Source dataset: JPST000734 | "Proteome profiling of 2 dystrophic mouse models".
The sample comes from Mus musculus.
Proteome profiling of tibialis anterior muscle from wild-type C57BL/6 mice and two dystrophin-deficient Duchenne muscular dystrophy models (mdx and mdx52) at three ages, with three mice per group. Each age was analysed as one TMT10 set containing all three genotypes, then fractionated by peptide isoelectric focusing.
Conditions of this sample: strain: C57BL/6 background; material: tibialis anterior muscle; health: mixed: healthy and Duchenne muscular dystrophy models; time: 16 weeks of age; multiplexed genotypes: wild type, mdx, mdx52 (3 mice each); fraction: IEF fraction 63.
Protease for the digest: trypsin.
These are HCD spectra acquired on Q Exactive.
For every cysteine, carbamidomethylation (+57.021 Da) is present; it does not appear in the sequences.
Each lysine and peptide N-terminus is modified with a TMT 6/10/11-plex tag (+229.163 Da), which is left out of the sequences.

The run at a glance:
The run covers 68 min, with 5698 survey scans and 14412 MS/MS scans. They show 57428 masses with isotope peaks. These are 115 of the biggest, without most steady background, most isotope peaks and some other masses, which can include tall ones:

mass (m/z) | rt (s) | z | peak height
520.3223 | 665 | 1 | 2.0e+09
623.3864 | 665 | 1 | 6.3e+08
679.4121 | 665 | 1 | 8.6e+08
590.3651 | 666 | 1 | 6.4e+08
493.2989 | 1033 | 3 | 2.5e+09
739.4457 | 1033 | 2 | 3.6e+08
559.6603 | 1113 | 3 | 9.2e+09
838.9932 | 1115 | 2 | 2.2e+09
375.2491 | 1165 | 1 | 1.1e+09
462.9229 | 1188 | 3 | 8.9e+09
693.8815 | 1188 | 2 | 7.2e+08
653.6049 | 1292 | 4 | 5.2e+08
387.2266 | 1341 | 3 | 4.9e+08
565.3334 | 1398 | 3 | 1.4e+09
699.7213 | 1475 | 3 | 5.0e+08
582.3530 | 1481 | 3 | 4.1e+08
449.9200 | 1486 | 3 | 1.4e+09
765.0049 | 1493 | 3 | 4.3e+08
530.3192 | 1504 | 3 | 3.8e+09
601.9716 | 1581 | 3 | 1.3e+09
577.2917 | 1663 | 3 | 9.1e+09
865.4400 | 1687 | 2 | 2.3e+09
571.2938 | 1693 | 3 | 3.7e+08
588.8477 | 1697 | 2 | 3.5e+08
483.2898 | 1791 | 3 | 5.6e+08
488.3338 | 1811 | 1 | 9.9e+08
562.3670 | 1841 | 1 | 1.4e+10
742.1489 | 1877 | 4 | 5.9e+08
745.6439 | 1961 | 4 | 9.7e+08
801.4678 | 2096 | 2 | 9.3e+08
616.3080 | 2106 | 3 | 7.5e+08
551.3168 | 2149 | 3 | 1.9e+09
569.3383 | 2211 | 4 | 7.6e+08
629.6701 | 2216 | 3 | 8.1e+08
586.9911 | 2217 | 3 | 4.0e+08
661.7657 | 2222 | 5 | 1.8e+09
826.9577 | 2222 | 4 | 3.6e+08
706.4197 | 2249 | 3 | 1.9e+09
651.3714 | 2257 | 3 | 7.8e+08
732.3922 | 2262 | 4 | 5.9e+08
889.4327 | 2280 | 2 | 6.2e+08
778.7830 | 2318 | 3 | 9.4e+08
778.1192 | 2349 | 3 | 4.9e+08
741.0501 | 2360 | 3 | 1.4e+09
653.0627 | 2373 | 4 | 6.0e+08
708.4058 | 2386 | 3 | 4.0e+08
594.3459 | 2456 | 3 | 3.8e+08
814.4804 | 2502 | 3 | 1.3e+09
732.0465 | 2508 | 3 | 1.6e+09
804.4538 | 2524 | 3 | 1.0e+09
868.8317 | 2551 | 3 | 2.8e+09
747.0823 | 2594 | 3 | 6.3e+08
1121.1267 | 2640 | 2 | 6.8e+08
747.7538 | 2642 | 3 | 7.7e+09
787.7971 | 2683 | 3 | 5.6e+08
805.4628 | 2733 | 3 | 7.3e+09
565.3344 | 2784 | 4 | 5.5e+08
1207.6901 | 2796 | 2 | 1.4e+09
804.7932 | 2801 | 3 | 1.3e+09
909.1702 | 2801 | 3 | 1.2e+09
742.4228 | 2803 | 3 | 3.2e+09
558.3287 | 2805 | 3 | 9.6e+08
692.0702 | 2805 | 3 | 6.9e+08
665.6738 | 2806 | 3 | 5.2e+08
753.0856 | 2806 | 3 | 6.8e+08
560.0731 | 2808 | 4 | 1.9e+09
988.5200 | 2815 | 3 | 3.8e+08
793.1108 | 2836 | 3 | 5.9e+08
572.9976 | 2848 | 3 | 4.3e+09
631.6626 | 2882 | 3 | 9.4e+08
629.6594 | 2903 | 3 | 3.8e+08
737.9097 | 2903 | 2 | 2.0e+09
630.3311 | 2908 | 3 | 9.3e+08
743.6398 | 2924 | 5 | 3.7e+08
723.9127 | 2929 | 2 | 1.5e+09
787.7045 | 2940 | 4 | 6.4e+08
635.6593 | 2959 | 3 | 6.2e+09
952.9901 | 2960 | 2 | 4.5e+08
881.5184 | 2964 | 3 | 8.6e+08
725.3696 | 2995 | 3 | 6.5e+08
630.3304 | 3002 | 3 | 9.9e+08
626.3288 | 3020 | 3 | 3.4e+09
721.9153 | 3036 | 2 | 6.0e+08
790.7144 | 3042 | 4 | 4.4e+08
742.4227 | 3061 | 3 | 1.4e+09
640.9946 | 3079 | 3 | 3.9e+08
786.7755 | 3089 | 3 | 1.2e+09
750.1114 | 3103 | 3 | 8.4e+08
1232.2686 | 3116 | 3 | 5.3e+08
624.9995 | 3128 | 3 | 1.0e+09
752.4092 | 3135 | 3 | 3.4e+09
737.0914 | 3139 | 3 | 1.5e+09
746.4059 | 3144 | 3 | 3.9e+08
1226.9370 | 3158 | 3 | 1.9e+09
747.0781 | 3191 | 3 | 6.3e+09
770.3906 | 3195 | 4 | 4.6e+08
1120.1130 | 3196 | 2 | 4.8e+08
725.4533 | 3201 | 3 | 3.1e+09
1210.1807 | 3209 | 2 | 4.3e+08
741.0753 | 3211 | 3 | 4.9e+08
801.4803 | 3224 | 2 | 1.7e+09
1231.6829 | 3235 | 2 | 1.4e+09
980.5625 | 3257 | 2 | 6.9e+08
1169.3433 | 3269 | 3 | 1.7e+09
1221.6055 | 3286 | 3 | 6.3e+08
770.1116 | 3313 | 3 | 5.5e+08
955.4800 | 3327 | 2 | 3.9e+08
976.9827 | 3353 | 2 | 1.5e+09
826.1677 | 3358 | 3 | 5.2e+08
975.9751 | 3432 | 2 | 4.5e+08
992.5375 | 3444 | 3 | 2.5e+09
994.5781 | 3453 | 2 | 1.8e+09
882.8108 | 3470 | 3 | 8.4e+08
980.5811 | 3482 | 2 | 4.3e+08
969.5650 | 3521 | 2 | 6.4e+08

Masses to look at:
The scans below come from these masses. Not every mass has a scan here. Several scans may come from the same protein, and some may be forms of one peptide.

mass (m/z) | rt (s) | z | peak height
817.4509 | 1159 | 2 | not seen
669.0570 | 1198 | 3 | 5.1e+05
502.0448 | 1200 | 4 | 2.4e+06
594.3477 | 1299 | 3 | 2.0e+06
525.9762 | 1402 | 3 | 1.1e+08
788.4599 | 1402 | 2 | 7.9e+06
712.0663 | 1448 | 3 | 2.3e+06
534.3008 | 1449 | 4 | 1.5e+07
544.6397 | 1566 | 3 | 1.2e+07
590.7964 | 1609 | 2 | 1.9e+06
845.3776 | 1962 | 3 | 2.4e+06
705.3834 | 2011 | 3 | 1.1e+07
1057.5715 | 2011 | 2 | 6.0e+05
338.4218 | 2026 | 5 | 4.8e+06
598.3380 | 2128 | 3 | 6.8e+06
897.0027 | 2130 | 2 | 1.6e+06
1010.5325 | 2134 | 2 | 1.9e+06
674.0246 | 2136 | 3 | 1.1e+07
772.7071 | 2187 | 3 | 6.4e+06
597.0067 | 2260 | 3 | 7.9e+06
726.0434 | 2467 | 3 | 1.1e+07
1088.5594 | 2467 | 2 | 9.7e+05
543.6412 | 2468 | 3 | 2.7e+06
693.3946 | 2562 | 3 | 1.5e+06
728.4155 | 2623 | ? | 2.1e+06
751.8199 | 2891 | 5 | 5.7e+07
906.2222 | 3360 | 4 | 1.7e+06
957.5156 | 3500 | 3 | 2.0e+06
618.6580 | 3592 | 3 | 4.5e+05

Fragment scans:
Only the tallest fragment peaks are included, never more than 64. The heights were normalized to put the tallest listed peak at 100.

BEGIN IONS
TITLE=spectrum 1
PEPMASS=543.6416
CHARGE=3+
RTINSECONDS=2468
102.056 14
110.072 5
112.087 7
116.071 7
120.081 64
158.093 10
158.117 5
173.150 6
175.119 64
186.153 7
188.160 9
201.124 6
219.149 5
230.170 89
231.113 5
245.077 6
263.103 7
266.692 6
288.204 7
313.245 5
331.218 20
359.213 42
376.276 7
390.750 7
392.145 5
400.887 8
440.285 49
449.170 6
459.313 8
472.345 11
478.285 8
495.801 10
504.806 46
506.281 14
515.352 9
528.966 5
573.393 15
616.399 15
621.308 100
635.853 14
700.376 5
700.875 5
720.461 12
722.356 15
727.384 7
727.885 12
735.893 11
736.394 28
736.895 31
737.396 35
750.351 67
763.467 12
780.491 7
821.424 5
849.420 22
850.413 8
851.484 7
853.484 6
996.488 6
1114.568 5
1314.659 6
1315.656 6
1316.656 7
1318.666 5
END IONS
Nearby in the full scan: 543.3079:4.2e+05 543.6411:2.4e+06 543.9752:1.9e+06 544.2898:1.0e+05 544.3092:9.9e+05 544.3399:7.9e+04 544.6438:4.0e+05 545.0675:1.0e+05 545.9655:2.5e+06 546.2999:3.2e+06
Candidate sequences:
1) EFDEVFTKR, probability 99%
Source protein: Coiled-coil domain-containing protein 117 (Ccdc117, Q6PB51)
Fragment matches:
ion	m/z
y1	175.119
y2(2+)	266.692
y4	780.491
y4(2+)	390.750
y5(2+)	440.285
y6(2+)	504.806
y8(2+)	635.853
b1	359.213
b2	506.281
b3	621.308
b4	750.351
b5	849.420
b6	996.488
y1-NH3	158.093
y2-NH3	515.352
y3-NH3	616.399
y4-NH3	763.467
y6-H2O(2+)	495.801
a1	331.218
a2	478.285
a4	722.356
a5	821.424
int. DE	245.077
int. FD	263.103
int. FDE	392.145
int. TK	459.313
imm. E	102.056
imm. R-NH3	112.087
imm. F	120.081
intact tag	230.170

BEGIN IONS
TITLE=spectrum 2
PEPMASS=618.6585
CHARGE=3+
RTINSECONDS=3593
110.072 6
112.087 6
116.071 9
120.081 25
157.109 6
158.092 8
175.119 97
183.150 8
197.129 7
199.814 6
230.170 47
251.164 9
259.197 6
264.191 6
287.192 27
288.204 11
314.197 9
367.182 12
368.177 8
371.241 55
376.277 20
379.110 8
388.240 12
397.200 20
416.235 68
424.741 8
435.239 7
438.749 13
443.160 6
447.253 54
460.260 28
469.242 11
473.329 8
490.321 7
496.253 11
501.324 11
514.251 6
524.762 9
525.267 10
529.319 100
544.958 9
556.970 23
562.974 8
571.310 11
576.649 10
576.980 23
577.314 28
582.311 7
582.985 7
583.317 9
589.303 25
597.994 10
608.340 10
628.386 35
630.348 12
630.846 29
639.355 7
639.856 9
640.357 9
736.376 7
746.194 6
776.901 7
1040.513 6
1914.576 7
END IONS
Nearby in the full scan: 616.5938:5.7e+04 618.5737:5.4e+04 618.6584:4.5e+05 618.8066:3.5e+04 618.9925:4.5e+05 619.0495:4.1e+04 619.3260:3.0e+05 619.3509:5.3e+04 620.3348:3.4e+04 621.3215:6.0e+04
Candidate sequences: no confident match

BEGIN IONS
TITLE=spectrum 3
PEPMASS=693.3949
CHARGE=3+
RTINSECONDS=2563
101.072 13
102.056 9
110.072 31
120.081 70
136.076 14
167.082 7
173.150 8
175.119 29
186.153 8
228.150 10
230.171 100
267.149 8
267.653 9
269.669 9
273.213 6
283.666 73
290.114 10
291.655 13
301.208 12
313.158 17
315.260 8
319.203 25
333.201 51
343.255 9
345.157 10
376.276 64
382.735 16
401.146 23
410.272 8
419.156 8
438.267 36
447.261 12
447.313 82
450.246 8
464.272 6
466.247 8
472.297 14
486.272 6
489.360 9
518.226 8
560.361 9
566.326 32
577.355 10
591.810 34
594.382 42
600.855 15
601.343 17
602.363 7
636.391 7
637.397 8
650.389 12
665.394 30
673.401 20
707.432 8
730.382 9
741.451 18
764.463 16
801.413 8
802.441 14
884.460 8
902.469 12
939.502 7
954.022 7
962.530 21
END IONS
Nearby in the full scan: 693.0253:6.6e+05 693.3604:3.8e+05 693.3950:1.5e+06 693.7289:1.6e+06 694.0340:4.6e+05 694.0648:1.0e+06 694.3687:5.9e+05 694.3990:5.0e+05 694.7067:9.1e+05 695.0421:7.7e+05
Candidate sequences:
1) IEEQKNVLSEFQR, probability 99%
Source protein: Dystrophin (Dmd, P11531)
Fragment matches:
ion	m/z
y1	175.119
y3	450.246
b1	343.255
b2	472.297
b3	601.343
b6(2+)	600.855
b7(2+)	650.389
a1	315.260
imm. Q	101.072
imm. E	102.056
imm. F	120.081
intact tag	230.171

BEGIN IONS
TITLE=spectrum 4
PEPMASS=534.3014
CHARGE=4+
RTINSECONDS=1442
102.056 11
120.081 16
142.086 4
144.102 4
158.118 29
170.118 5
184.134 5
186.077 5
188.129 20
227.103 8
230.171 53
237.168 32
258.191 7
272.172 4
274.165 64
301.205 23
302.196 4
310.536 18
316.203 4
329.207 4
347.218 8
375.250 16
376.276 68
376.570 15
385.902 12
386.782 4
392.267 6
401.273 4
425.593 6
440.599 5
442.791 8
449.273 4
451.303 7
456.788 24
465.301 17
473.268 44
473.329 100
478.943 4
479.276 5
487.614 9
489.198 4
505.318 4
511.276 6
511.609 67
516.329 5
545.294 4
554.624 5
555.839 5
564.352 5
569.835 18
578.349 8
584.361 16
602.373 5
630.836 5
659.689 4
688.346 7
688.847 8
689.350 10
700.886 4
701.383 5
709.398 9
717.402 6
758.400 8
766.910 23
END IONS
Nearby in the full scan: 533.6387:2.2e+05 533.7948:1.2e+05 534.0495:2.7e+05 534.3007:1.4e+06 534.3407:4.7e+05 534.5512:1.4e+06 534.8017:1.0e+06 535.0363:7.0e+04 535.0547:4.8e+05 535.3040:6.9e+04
Candidate sequences:
1) GRKEPEFDDEPK, probability 98%
Source protein: Thyroid hormone receptor-associated protein 3 (Thrap3, Q569Z6)
Fragment matches:
ion	m/z
y1	376.276
y2	473.329
y2(2+)	237.168
y3	602.373
y4	717.402
b4(2+)	465.301
b4(3+)	310.536
b6(2+)	578.349
b6(3+)	385.902
b8(2+)	709.398
b8(3+)	473.268
b9(2+)	766.910
b9(3+)	511.609
b10(3+)	554.624
y3-H2O	584.361
b3-NH3(2+)	392.267
b4-NH3(2+)	456.788
b5-NH3(2+)	505.318
b6-NH3(2+)	569.835
b8-NH3(2+)	700.886
b9-NH3(2+)	758.400
int. EP	227.103
int. PEFD	489.198
imm. E	102.056
imm. F	120.081
intact tag	230.171
b8-NH3(2+)+i	701.383

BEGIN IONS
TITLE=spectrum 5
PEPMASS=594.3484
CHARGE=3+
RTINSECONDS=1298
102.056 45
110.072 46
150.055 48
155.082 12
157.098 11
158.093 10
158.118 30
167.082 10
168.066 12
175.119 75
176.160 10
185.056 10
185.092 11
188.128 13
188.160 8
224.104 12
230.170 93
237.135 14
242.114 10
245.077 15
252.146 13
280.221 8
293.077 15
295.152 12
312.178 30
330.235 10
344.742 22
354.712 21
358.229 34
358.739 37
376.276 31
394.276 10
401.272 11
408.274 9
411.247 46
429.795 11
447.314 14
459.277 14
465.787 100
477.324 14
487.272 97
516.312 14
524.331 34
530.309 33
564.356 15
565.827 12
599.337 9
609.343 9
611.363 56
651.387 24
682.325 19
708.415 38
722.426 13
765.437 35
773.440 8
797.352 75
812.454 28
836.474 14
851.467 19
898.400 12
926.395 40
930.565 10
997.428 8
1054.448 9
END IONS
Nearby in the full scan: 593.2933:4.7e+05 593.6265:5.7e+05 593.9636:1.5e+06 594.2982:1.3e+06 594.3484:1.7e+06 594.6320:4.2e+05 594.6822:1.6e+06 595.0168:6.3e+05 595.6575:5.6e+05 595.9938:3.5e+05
Candidate sequences:
1) KEVDEASSTK, probability 99%
Source protein: Protein PRRC2C (Prrc2c, Q3TLH4)
Fragment matches:
ion	m/z
y1	376.276
y2	477.324
y3	564.356
y4	651.387
y5	722.426
y6	851.467
b2(2+)	358.739
b3(2+)	408.274
b4	930.565
b4(2+)	465.787
b5(2+)	530.309
b6(2+)	565.827
b7(2+)	609.343
imm. E	102.056
intact tag	230.170

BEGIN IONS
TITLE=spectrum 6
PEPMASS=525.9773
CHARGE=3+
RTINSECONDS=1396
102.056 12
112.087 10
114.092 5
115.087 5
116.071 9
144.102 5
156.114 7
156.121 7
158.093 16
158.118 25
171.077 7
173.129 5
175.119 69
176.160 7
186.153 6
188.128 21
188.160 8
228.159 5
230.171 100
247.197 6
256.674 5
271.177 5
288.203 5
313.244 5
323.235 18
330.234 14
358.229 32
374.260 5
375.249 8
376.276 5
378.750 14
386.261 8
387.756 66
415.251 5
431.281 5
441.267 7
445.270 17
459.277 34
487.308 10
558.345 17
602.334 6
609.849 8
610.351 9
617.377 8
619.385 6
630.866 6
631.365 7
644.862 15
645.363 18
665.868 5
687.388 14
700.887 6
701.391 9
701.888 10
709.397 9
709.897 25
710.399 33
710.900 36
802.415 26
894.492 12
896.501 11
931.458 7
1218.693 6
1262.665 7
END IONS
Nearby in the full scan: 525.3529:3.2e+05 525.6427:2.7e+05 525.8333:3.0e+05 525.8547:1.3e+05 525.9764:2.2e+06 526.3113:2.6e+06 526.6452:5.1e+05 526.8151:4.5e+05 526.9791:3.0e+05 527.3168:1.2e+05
Candidate sequences:
1) QTVEDEKLR, probability 99%
Source protein: Heat shock-related 70 kDa protein 2 (Hspa2, P17156)
Fragment matches:
ion	m/z
y1	175.119
y2	288.203
y3(2+)	323.235
y4(2+)	387.756
y5(2+)	445.270
y8	1218.693
y8(2+)	609.849
b1	358.229
b2	459.277
b3	558.345
b4	687.388
b5	802.415
b6	931.458
b7(2+)	644.862
y1-NH3	158.093
y2-NH3	271.177
y4-H2O(2+)	378.750
b2-H2O	441.267
a1	330.234
a2	431.281
int. EK	487.308
int. DEK	602.334
imm. E	102.056
imm. R-NH3	112.087
intact tag	230.171
y8(2+)+i	610.351
b7(2+)+i	645.363

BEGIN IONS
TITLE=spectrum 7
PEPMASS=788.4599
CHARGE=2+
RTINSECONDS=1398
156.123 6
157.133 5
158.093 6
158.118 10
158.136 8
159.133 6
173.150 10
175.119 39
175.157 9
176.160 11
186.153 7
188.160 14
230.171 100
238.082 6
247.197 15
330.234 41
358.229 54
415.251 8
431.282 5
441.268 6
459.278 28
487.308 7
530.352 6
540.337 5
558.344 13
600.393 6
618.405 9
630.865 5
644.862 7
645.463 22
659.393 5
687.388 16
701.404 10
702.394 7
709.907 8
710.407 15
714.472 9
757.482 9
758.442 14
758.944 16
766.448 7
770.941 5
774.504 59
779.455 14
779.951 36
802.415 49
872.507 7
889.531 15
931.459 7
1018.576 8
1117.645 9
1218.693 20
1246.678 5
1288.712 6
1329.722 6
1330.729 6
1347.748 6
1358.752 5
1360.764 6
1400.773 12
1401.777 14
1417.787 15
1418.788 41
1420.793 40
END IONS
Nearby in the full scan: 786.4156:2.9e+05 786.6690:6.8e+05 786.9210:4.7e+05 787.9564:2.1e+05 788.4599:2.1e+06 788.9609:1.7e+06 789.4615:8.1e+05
The same neutral mass as scan 6, at another charge and at about the same time. Shared peaks include that scan's b2, b3, b4, b5, b6, b7(2+), y1 and y8.
Candidate sequences:
1) QTVEDEKLR, probability 99%
Source protein: Heat shock-related 70 kDa protein 2 (Hspa2, P17156)
Fragment matches:
ion	m/z
y1	175.119
y3	645.463
y4	774.504
y5	889.531
y6	1018.576
y7	1117.645
y8	1218.693
b1	358.229
b2	459.278
b3	558.344
b4	687.388
b5	802.415
b6	931.459
b7	1288.712
b7(2+)	644.862
b8(2+)	701.404
y1-NH3	158.093
y4-NH3	757.482
y5-NH3	872.507
b2-H2O	441.268
b3-H2O	540.337
a1	330.234
a2	431.282
a3	530.352
a4	659.393
precursor-H2O(2+)	779.455
precursor-NH3(2+)	779.951
int. EK	487.308
int. EKL	600.393
intact tag	230.171

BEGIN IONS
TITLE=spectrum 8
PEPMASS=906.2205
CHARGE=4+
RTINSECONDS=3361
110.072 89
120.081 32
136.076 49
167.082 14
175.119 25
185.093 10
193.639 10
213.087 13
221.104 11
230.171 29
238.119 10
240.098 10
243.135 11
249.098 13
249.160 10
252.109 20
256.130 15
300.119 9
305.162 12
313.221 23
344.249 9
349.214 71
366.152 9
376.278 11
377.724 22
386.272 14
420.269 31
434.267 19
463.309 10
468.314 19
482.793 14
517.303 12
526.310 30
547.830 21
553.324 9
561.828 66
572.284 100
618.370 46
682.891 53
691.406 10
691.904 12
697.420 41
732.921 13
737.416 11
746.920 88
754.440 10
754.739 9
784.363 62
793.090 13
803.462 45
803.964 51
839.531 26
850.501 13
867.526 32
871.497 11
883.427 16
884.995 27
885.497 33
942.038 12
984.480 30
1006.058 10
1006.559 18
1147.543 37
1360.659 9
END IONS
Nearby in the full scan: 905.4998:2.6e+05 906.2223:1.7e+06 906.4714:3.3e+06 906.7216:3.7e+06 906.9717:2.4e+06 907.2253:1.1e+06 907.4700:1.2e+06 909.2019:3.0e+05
Candidate sequences:
1) RVPDGLPSALEQLYLEHNNVYTVPDSYFR, probability 99%
Source protein: Fibromodulin (Fmod, P50608)
Fragment matches:
ion	m/z
y1	175.119
y4	572.284
y6	784.363
y7	883.427
y8	984.480
y9	1147.543
y11	1360.659
b1	386.272
b1(2+)	193.639
b4	697.420
b4(2+)	349.214
b5	754.440
b5(2+)	377.724
b6	867.526
b6(2+)	434.267
b7(2+)	482.793
b8(2+)	526.310
b9(2+)	561.828
b10(2+)	618.370
b11(2+)	682.891
b12(2+)	746.920
b13(2+)	803.462
b14(2+)	884.995
b16(2+)	1006.058
b18(3+)	754.739
y2-NH3	305.162
b2-NH3	468.314
b5-NH3	737.416
b6-NH3	850.501
b8-H2O(2+)	517.303
a6	839.531
int. PS-H2O	167.082
int. PS	185.093
int. PD	213.087
int. PSA-H2O	238.119
int. LE	243.135
int. HN	252.109
int. PSA	256.130
int. PDS	300.119
int. HNN	366.152
imm. H	110.072
imm. F	120.081
imm. Y	136.076
intact tag	230.171
b13(2+)+i	803.964
b14(2+)+i	885.497
b16(2+)+i	1006.559

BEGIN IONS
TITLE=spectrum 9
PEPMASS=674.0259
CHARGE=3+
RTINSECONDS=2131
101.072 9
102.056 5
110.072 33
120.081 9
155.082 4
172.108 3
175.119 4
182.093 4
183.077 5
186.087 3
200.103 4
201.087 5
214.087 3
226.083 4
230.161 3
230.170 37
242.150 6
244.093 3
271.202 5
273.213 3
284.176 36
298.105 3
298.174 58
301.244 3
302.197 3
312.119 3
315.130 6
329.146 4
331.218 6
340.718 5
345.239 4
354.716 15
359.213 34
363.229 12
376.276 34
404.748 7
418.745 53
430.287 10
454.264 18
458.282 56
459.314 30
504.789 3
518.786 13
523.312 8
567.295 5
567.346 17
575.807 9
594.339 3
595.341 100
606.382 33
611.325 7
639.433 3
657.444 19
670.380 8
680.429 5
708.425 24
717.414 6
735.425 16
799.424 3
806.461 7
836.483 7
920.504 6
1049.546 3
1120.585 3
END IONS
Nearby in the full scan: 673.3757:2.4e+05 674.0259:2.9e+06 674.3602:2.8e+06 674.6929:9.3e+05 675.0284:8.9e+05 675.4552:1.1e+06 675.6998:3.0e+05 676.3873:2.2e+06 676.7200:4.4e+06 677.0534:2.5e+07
Candidate sequences:
1) EVHIQAENAEFM[Oxidation]K, probability 99%
Source protein: Heme oxygenase 1 (Hmox1, P14901)
Fragment matches:
ion	m/z
y1	376.276
y2	523.312
y3	670.380
y4	799.424
b1	359.213
b2	458.282
b3	595.341
b3(2+)	298.174
b4	708.425
b4(2+)	354.716
b5	836.483
b5(2+)	418.745
b6(2+)	454.264
b7(2+)	518.786
b8(2+)	575.807
b9(2+)	611.325
y2-CH4SO	459.314
y3-CH4SO	606.382
y4-CH4SO	735.425
y5-CH4SO	806.461
y6-CH4SO	920.504
y7-CH4SO	1049.546
y8-CH4SO	1120.585
b8-NH3(2+)	567.295
a1	331.218
a2	430.287
a3	567.346
a4	680.429
int. QA-CO	172.108
int. AE-H2O	183.077
int. NA	186.087
int. QA	200.103
int. AE	201.087
int. EN-H2O	226.083
int. IQ	242.150
int. EN	244.093
int. AEN	315.130
int. QAE	329.146
imm. Q	101.072
imm. E	102.056
imm. H	110.072
imm. F	120.081
intact tag	230.170

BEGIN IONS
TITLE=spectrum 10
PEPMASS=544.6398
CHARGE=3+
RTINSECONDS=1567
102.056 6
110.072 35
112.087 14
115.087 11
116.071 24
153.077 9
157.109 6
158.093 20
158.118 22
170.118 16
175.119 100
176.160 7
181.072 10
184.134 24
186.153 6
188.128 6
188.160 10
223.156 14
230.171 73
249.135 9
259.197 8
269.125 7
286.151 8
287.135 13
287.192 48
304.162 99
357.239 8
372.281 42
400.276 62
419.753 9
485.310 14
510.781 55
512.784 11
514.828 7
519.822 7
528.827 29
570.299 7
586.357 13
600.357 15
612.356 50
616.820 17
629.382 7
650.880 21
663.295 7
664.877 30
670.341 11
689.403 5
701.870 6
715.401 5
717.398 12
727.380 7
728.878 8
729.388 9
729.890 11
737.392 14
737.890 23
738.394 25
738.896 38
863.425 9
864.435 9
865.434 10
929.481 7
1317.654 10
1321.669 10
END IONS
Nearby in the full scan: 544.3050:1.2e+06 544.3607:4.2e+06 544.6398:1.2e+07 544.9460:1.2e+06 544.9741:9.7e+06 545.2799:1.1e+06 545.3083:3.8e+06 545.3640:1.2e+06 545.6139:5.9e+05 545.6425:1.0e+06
Candidate sequences:
1) GLPDKSE[Methyl]EER, probability 80%
2) GLPDKSEE[Methyl]ER, probability 10%
The site of the modification is ambiguous.
Source protein: Voltage-dependent L-type calcium channel subunit alpha-1S (Cacna1s, Q02789)
Fragment matches for the first candidate:
ion	m/z
y1	175.119
y2	304.162
y5	663.295
y6(2+)	510.781
y8(2+)	616.820
b1	287.192
b2	400.276
b4	612.356
b5(2+)	485.310
b6(2+)	528.827
b7(2+)	600.357
b8(2+)	664.877
y1-H2O	157.109
y1-NH3	158.093
y2-H2O	286.151
y2-NH3	287.135
b6-H2O(2+)	519.822
a1	259.197
a2	372.281
int. KSE[Methyl]E	717.398
int. PDKSE[Methyl]E	929.481
imm. E	102.056
imm. R-NH3	112.087
intact tag	230.171

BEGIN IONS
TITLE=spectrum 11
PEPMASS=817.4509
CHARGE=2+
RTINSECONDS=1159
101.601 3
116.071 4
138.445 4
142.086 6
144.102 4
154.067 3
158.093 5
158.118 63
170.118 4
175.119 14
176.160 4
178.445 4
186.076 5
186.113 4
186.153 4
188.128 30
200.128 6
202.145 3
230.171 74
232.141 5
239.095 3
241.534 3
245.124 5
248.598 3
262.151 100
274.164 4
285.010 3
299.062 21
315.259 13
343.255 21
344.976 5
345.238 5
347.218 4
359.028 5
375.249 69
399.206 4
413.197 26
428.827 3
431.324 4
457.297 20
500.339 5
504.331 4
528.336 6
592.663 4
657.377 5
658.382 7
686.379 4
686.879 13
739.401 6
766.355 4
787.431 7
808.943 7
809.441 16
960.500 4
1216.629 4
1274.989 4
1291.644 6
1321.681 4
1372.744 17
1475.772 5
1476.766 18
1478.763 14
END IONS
Candidate sequences:
1) LNAENEKDSR, probability 99%
Source protein: Autophagy-related protein 16-1 (Atg16l1, Q8C0J2)
Fragment matches:
ion	m/z
y1	175.119
y2	262.151
y9	1291.644
b1	343.255
b2	457.297
b3	528.336
b4	657.377
b8	1372.744
b8(2+)	686.879
y1-NH3	158.093
y2-NH3	245.124
y6-NH3	960.500
a1	315.259
a3	500.339
precursor-NH3(2+)	808.943
intact tag	230.171

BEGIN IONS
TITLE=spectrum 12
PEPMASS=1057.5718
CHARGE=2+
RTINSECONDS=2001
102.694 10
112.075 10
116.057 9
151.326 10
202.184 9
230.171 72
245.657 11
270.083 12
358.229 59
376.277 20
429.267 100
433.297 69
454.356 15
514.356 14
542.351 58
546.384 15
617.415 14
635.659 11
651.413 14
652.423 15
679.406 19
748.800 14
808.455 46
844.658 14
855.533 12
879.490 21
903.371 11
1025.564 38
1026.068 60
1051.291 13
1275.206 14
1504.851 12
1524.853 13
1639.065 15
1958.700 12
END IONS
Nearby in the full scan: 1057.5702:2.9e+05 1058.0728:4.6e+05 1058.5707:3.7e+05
Candidate sequences:
1) QALHEAVEM[Oxidation]DQAIGK, probability 99%
Source protein: Alkaline phosphatase, tissue-nonspecific isozyme (Alpl, P09242)
Fragment matches:
ion	m/z
y1	376.277
y2	433.297
y3	546.384
y4	617.415
b1	358.229
b2	429.267
b3	542.351
b4	679.406
b5	808.455
b6	879.490
a3	514.356
a4	651.413
intact tag	230.171

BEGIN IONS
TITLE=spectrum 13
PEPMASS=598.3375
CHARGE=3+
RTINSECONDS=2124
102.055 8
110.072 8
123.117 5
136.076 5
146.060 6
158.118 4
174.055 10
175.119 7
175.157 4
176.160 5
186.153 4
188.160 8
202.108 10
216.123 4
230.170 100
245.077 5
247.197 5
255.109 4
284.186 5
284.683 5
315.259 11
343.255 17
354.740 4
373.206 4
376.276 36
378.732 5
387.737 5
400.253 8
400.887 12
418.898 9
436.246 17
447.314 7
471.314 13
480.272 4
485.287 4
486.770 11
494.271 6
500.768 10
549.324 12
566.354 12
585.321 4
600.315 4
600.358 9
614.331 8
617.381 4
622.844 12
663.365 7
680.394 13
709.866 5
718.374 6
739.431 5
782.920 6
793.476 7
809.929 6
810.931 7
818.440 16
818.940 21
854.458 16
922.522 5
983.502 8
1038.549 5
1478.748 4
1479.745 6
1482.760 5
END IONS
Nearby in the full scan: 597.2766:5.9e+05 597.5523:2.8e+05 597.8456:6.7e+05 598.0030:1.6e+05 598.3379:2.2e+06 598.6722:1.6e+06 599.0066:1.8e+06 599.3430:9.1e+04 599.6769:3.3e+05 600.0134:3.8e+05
Candidate sequences:
1) IQERDELNW[Trp->Kynurenin]K, probability 90%
Source protein: Alpha-2-macroglobulin receptor-associated protein (Lrpap1, P55302)
Fragment matches:
ion	m/z
y1	376.276
y2	566.354
y3	680.394
y4	793.476
y5	922.522
b1	343.255
b2	471.314
b3	600.358
b4(2+)	378.732
b5(2+)	436.246
b6(2+)	500.768
b8(2+)	614.331
y2-NH3	549.324
y3-NH3	663.365
b4-NH3	739.431
b5-NH3	854.458
b6-NH3	983.502
a1	315.259
imm. E	102.055
intact tag	230.170

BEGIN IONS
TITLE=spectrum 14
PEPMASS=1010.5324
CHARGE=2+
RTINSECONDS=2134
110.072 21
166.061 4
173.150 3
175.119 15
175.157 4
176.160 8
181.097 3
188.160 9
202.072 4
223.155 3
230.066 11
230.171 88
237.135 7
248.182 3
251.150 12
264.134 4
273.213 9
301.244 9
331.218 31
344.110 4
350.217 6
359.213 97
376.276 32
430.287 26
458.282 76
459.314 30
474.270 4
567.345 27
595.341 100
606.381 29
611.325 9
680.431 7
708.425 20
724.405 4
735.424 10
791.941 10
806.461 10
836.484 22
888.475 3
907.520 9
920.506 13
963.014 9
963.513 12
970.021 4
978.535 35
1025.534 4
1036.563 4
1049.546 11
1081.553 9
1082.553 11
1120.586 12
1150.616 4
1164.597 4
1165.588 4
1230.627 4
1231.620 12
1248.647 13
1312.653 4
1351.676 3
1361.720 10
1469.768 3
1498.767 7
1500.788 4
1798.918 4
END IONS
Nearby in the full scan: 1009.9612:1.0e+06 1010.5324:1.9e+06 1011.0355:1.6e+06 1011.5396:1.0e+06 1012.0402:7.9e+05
Same neutral mass as scan 9, at another charge and at about the same time. Shared peaks include that scan's b1, b2, b3, b4, b5, b9(2+) and y1.
Candidate sequences:
1) EVHIQAENAEFM[Oxidation]K, probability 99%
Source protein: Heme oxygenase 1 (Hmox1, P14901)
Fragment matches:
ion	m/z
y1	376.276
y9	1312.653
b1	359.213
b2	458.282
b3	595.341
b4	708.425
b5	836.484
b6	907.520
b7	1036.563
b8	1150.616
b9(2+)	611.325
y2-CH4SO	459.314
y3-CH4SO	606.381
y4-CH4SO	735.424
y5-CH4SO	806.461
y6-CH4SO	920.506
y7-CH4SO	1049.546
y8-CH4SO	1120.586
y9-CH4SO	1248.647
y10-CH4SO	1361.720
a1	331.218
a2	430.287
a3	567.345
a4	680.431
precursor-CH4SO(2+)	978.535
int. HI-CO	223.155
int. VH	237.135
int. HI	251.150
int. VHI	350.217
imm. H	110.072
intact tag	230.171

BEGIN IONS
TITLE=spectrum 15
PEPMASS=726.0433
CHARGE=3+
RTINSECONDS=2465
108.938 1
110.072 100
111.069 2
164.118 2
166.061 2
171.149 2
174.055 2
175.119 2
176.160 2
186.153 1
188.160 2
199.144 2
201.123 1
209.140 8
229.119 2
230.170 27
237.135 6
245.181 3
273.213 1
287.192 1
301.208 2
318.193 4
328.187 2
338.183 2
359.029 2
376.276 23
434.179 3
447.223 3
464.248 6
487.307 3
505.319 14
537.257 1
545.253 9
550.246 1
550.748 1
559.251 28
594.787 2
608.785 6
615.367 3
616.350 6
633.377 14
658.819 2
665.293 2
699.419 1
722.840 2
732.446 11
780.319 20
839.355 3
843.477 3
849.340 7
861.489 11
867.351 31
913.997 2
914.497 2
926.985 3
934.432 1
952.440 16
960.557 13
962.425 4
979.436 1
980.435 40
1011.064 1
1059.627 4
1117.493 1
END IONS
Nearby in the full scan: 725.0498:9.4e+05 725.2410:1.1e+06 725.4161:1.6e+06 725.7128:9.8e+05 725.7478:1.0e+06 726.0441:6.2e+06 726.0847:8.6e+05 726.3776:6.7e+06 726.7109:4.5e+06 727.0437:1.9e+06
Candidate sequences:
1) GCW[Dioxidation]DSIHVVEVQEK, probability 90%
Source protein: F-actin-capping protein subunit beta (Capzb, P47757)
Fragment matches:
ion	m/z
y1	376.276
y2	505.319
y3	633.377
y4	732.446
y5	861.489
y6	960.557
y7	1059.627
b1	287.192
b2	447.223
b3	665.293
b4	780.319
b5	867.351
b6	980.435
b7	1117.493
b7(2+)	559.251
b8(2+)	608.785
b10(2+)	722.840
y2-H2O	487.307
y3-H2O	615.367
y3-NH3	616.350
y5-H2O	843.477
b5-H2O	849.340
b6-H2O	962.425
b7-H2O(2+)	550.246
a5	839.355
a6	952.440
int. VV-CO	171.149
int. VV	199.144
int. SI	201.123
int. HV-CO	209.140
int. VE	229.119
int. HV	237.135
int. VVE	328.187
int. SIH	338.183
imm. H	110.072
intact tag	230.170
b7-H2O(2+)+i	550.748

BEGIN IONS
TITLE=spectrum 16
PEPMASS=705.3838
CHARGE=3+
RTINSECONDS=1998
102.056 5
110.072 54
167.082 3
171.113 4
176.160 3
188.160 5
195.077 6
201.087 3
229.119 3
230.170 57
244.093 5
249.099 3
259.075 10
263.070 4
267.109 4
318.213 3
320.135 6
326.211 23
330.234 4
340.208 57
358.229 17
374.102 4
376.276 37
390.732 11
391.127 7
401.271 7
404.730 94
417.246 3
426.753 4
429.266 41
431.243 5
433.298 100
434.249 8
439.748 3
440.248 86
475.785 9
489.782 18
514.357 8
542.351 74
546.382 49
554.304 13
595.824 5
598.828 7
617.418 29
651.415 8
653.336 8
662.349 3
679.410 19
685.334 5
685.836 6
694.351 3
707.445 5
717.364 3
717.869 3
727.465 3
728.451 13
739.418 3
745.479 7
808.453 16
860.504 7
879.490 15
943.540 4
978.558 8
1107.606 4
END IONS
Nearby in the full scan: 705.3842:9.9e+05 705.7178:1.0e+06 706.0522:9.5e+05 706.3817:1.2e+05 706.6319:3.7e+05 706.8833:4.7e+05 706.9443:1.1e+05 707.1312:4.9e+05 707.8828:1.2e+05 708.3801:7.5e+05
Same neutral mass as scan 12, in a different charge state and at about the same time. Shared peaks include that scan's b3, b4, b5, b6, y1, y2, y3 and y4.
Candidate sequences:
1) QALHEAVEM[Oxidation]DQAIGK, probability 99%
Source protein: Alkaline phosphatase, tissue-nonspecific isozyme (Alpl, P09242)
Fragment matches:
ion	m/z
y1	376.276
y2	433.298
y3	546.382
y4	617.418
y5	745.479
y6	860.504
b1	358.229
b2	429.266
b3	542.351
b4	679.410
b4(2+)	340.208
b5	808.453
b5(2+)	404.730
b6	879.490
b6(2+)	440.248
b7	978.558
b7(2+)	489.782
b8	1107.606
b8(2+)	554.304
b10(2+)	685.334
y5-NH3	728.451
y7-CH4SO	943.540
b6-H2O(2+)	431.243
a1	330.234
a2	401.271
a3	514.357
a4	651.415
int. AV	171.113
int. EA	201.087
int. VE	229.119
int. DQ	244.093
int. HE-H2O	249.099
int. M[Oxidation]D	263.070
int. HE	267.109
int. M[Oxidation]DQ	391.127
imm. E	102.056
imm. H	110.072
intact tag	230.170
b10(2+)+i	685.836

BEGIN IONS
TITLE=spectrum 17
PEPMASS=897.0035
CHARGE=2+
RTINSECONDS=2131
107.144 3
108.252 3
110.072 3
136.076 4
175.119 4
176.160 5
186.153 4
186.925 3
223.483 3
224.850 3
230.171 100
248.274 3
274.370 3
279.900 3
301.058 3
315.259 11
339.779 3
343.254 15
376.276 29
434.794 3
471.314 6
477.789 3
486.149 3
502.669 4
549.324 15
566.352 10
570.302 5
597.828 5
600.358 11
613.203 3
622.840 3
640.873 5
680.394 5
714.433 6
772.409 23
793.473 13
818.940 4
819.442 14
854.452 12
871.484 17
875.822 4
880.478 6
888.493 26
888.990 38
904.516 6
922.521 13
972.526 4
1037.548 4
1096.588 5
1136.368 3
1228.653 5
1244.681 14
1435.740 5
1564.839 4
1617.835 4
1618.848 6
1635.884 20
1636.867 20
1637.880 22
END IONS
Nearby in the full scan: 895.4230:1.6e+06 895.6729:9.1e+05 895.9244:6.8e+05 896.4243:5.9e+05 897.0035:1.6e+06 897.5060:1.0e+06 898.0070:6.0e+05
Same neutral mass as scan 13, in a different charge state and at about the same time. Recurring here: that scan's b1, b2, b3, y1, y2, y3, y4 and y5.
Candidate sequences:
1) IQERDELNW[Trp->Kynurenin]K, probability 90%
Source protein: Alpha-2-macroglobulin receptor-associated protein (Lrpap1, P55302)
Fragment matches:
ion	m/z
y1	376.276
y2	566.352
y3	680.394
y4	793.473
y5	922.521
y6	1037.548
b1	343.254
b2	471.314
b3	600.358
b5	871.484
y2-NH3	549.324
y5-H2O	904.516
b5-NH3	854.452
b7-NH3	1096.588
a1	315.259
precursor-NH3(2+)	888.493
intact tag	230.171
precursor-NH3(2+)+i	888.990

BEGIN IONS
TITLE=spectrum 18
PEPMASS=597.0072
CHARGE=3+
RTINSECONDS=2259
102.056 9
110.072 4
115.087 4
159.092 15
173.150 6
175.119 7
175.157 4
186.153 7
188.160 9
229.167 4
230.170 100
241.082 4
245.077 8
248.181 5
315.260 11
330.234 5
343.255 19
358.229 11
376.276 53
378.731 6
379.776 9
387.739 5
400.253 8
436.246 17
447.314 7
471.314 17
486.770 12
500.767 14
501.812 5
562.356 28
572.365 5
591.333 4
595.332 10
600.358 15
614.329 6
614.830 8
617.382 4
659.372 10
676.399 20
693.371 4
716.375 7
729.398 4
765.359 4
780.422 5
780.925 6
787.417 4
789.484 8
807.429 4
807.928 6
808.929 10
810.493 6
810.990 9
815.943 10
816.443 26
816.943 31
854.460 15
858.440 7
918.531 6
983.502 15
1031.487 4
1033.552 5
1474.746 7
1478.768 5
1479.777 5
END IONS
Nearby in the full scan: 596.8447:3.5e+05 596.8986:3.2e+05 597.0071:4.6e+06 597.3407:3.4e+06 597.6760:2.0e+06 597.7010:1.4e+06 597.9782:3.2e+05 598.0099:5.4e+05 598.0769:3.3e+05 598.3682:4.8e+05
Relative to scan 13, the neutral mass is about 3.99 Da lighter. Shared peaks include scan 13's b1, b2, b3, b4(2+), b5(2+), b6(2+), b8(2+) and y1. Shifted by that mass: scan 13's y2 to 562.356, y3 to 676.399, y4 to 789.484, y5 to 918.531.
Candidate sequences:
1) IQERDELNWK, probability 99%
Source protein: Alpha-2-macroglobulin receptor-associated protein (Lrpap1, P55302)
Fragment matches:
ion	m/z
y1	376.276
y2	562.356
y3	676.399
y4	789.484
y5	918.531
y6	1033.552
y7(2+)	595.332
b1	343.255
b2	471.314
b3	600.358
b4(2+)	378.731
b5(2+)	436.246
b6(2+)	500.767
b8(2+)	614.329
y3-NH3	659.372
b5-NH3	854.460
b6-NH3	983.502
a1	315.260
a3	572.365
precursor-NH3(3+)	591.333
int. DE	245.077
imm. E	102.056
imm. W	159.092
intact tag	230.170
b8(2+)+i	614.830

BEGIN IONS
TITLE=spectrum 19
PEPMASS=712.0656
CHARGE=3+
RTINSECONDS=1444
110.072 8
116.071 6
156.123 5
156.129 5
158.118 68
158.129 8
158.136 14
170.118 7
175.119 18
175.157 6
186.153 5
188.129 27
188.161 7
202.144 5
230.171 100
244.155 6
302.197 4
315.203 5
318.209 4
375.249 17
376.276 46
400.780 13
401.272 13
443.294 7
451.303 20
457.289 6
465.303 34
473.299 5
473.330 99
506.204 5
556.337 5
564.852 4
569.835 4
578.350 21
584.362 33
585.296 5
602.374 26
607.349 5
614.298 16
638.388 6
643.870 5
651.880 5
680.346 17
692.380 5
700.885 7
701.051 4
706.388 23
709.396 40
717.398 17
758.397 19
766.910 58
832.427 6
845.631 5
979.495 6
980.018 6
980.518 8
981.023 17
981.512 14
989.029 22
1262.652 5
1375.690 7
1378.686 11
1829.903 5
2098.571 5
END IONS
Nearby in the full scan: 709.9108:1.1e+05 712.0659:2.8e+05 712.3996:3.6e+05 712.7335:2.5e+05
The same neutral mass as scan 4, in a different charge state and at about the same time. Recurring here: that scan's b4(2+), b6(2+), b8(2+), b9(2+), y1, y2, y3 and y4.
Candidate sequences:
1) GRKEPEFDDEPK, probability 99%
Source protein: Thyroid hormone receptor-associated protein 3 (Thrap3, Q569Z6)
Fragment matches:
ion	m/z
y1	376.276
y2	473.330
y3	602.374
y4	717.398
y5	832.427
y6	979.495
b2	443.294
b3(2+)	400.780
b4(2+)	465.303
b6(2+)	578.350
b7(2+)	651.880
b8(2+)	709.396
b9(2+)	766.910
y3-H2O	584.362
b6-NH3(2+)	569.835
b8-NH3(2+)	700.885
b9-NH3(2+)	758.397
precursor-NH3(3+)	706.388
intact tag	230.171

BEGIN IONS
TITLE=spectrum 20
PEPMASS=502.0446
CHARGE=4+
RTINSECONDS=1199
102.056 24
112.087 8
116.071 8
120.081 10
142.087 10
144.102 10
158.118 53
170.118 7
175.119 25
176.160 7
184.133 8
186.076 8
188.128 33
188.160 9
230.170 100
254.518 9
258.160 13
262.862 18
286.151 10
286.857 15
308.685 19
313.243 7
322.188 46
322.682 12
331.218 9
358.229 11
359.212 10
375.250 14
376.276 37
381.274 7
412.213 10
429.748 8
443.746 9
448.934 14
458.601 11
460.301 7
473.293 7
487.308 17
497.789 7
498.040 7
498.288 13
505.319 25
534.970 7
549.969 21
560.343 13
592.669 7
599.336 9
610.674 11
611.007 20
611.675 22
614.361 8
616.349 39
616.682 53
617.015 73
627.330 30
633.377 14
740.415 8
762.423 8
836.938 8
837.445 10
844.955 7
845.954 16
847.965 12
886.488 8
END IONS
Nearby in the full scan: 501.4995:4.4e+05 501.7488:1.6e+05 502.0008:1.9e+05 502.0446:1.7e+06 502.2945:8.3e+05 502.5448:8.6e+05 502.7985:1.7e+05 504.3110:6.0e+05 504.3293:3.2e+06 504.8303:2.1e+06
Candidate sequences:
1) ERELEKEQEK, probability 99%
Source protein: Protein PRRC2C (Prrc2c, Q3TLH4)
Fragment matches:
ion	m/z
y1	376.276
y2	505.319
y3	633.377
y4	762.423
y5(2+)	560.343
b1	359.212
b2(2+)	258.160
b3(2+)	322.682
b5	886.488
b5(2+)	443.746
y2-H2O	487.308
y3-NH3	616.349
b2-NH3	498.288
b3-NH3	627.330
b4-NH3	740.415
a1	331.218
precursor-NH3(4+)	497.789
imm. E	102.056
imm. R-NH3	112.087
intact tag	230.170
precursor-NH3(4+)+i	498.040

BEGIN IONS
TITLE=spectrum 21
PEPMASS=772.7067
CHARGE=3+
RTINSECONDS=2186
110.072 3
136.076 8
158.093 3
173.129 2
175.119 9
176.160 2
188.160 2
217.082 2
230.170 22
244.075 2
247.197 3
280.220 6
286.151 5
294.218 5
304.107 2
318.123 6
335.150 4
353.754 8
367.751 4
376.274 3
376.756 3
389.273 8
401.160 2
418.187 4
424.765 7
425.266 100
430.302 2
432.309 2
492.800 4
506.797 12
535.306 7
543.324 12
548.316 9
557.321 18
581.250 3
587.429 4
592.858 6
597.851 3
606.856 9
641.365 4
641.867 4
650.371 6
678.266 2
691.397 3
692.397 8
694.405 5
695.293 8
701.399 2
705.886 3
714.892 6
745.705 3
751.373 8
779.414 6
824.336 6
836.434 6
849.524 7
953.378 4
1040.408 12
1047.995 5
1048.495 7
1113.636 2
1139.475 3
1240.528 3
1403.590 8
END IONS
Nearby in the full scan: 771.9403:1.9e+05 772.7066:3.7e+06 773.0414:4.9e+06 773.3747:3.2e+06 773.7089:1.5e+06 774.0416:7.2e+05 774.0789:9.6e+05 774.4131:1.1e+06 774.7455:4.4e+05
Candidate sequences:
1) KFDYTVSEENYM[Oxidation]CR, probability 99%
Source protein: Glucosamine 6-phosphate N-acetyltransferase (Gnpnat1, Q9JK38)
Fragment matches:
ion	m/z
y1	175.119
y2	335.150
b1	587.429
b1(2+)	294.218
b2(2+)	367.751
b3	849.524
b3(2+)	425.266
b4(2+)	506.797
b5	1113.636
b5(2+)	557.321
b6(2+)	606.856
b7(2+)	650.371
b8(2+)	714.892
b9(2+)	779.414
b10(2+)	836.434
y1-NH3	158.093
y2-NH3	318.123
y3-CH4SO	418.187
y4-CH4SO	581.250
y5-CH4SO	695.293
y6-CH4SO	824.336
y7-CH4SO	953.378
y8-CH4SO	1040.408
y9-CH4SO	1139.475
y10-CH4SO	1240.528
y11-CH4SO	1403.590
b5-H2O(2+)	548.316
b6-H2O(2+)	597.851
b7-H2O(2+)	641.365
b8-H2O(2+)	705.886
precursor-CH4SO(3+)	751.373
int. SE	217.082
imm. Y	136.076
intact tag	230.170
b7-H2O(2+)+i	641.867

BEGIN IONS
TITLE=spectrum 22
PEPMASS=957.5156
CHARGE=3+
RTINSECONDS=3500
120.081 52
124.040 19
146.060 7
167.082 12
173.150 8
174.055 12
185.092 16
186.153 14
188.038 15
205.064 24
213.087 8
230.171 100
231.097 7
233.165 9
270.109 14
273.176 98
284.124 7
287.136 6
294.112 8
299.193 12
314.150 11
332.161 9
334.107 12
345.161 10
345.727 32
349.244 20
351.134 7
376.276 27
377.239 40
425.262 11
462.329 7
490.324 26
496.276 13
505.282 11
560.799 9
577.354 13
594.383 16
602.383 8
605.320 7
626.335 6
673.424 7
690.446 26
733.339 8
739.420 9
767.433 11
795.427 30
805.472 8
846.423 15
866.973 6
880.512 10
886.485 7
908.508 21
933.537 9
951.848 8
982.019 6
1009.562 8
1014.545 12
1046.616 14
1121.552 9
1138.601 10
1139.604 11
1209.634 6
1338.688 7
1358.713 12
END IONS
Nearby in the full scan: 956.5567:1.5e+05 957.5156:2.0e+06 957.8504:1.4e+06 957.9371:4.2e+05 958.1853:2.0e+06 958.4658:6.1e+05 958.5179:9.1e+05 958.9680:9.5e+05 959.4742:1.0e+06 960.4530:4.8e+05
Candidate sequences:
1) FLSW[Dioxidation]ITEAETTANVLQDASRK, probability 90%
Source protein: Dystrophin (Dmd, P11531)
Fragment matches:
ion	m/z
y1	376.276
y4	690.446
y4(2+)	345.727
y5	805.472
y6	933.537
y7	1046.616
y14(2+)	866.973
y16(2+)	982.019
b1	377.239
b2	490.324
b3	577.354
b4	795.427
b5	908.508
b6	1009.562
b7	1138.601
b8	1209.634
b9	1338.688
y3-NH3	602.383
y4-NH3	673.424
a1	349.244
a2	462.329
a4	767.433
a5	880.512
precursor-NH3(3+)	951.848
int. TAN	287.136
imm. F	120.081
intact tag	230.171
b7+i	1139.604

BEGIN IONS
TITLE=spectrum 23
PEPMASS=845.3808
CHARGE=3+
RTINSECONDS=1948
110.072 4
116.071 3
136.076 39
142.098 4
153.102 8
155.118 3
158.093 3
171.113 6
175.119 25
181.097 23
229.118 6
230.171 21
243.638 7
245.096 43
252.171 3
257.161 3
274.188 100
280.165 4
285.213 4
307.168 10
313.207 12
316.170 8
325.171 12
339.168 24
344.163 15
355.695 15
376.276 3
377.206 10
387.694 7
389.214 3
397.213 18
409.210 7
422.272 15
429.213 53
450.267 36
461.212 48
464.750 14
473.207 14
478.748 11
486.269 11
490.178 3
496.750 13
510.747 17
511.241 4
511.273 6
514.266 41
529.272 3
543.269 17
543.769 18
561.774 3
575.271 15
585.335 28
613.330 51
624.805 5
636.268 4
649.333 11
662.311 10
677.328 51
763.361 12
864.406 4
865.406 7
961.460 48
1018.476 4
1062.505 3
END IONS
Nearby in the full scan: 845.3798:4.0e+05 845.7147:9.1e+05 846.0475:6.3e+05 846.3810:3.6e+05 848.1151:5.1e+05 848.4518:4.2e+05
Candidate sequences:
1) M[Oxidation]HYPM[Oxidation]VEYCTPTTSGEDVR, probability 99%
Source protein: Dystrophin (Dmd, P11531)
Fragment matches:
ion	m/z
y1	175.119
y2	274.188
y3	389.214
y6	662.311
y7	763.361
y8	864.406
y9	961.460
y10	1062.505
b1	377.206
b2	514.266
b3	677.328
b3(2+)	339.168
b4(2+)	387.694
b5(2+)	461.212
b6(2+)	510.747
y1-NH3	158.093
y2-NH3	257.161
b2-CH4SO	450.267
b3-CH4SO	613.330
a2	486.269
a3	649.333
int. VE	229.118
int. PM[Oxidation]	245.096
int. PM[Oxidation]V	344.163
int. PM[Oxidation]VE	473.207
int. PM[Oxidation]VEY	636.268
imm. H	110.072
imm. Y	136.076
intact tag	230.171

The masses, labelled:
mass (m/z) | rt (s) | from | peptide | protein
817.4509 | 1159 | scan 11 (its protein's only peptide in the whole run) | LNAENEKDSR | Atg16l1 (rests on one peptide)
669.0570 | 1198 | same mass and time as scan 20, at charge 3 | ERELEKEQEK | Prrc2c
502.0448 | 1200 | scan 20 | ERELEKEQEK | Prrc2c
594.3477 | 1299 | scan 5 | KEVDEASSTK | Prrc2c
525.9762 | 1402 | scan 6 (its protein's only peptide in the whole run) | QTVEDEKLR | Hspa2 (rests on one peptide)
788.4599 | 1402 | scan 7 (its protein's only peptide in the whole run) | QTVEDEKLR | Hspa2 (rests on one peptide)
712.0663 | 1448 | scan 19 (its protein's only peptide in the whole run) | GRKEPEFDDEPK | Thrap3 (rests on one peptide)
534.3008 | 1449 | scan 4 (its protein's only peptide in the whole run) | GRKEPEFDDEPK | Thrap3 (rests on one peptide)
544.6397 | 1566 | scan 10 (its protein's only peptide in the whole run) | GLPDKSE[Methyl]EER (site uncertain) | Cacna1s (rests on one peptide)
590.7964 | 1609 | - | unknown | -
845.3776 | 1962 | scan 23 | M[Oxidation]HYPM[Oxidation]VEYCTPTTSGEDVR | Dmd
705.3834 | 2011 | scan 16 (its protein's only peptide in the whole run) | QALHEAVEM[Oxidation]DQAIGK | Alpl (rests on one peptide)
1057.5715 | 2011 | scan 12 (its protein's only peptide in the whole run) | QALHEAVEM[Oxidation]DQAIGK | Alpl (rests on one peptide)
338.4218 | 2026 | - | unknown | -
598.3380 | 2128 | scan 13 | IQERDELNW[Trp->Kynurenin]K | Lrpap1
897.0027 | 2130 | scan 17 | IQERDELNW[Trp->Kynurenin]K | Lrpap1
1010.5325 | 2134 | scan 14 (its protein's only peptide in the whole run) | EVHIQAENAEFM[Oxidation]K | Hmox1 (rests on one peptide)
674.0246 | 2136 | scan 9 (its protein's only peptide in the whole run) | EVHIQAENAEFM[Oxidation]K | Hmox1 (rests on one peptide)
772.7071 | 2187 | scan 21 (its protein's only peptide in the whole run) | KFDYTVSEENYM[Oxidation]CR | Gnpnat1 (rests on one peptide)
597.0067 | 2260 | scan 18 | IQERDELNWK | Lrpap1
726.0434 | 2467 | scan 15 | GCW[Dioxidation]DSIHVVEVQEK | Capzb
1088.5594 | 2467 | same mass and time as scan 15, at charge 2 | GCW[Dioxidation]DSIHVVEVQEK | Capzb
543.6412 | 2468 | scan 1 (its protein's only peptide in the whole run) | EFDEVFTKR | Ccdc117 (rests on one peptide)
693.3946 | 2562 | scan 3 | IEEQKNVLSEFQR | Dmd
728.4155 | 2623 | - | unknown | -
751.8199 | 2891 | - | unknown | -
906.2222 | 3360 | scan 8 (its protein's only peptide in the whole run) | RVPDGLPSALEQLYLEHNNVYTVPDSYFR | Fmod (rests on one peptide)
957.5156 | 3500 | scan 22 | FLSW[Dioxidation]ITEAETTANVLQDASRK | Dmd
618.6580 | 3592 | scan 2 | unknown | -

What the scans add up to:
- Scans 3, 22 and 23: 3 peptides of Dystrophin (Dmd, P11531). These scans cover residues 2208-2220, 2694-2714 and 3345-3363 of its 3678 residues.
- Scans 5 and 20: 2 peptides of Protein PRRC2C (Prrc2c, Q3TLH4). These scans cover residues 366-375 and 523-532 of its 2846 residues.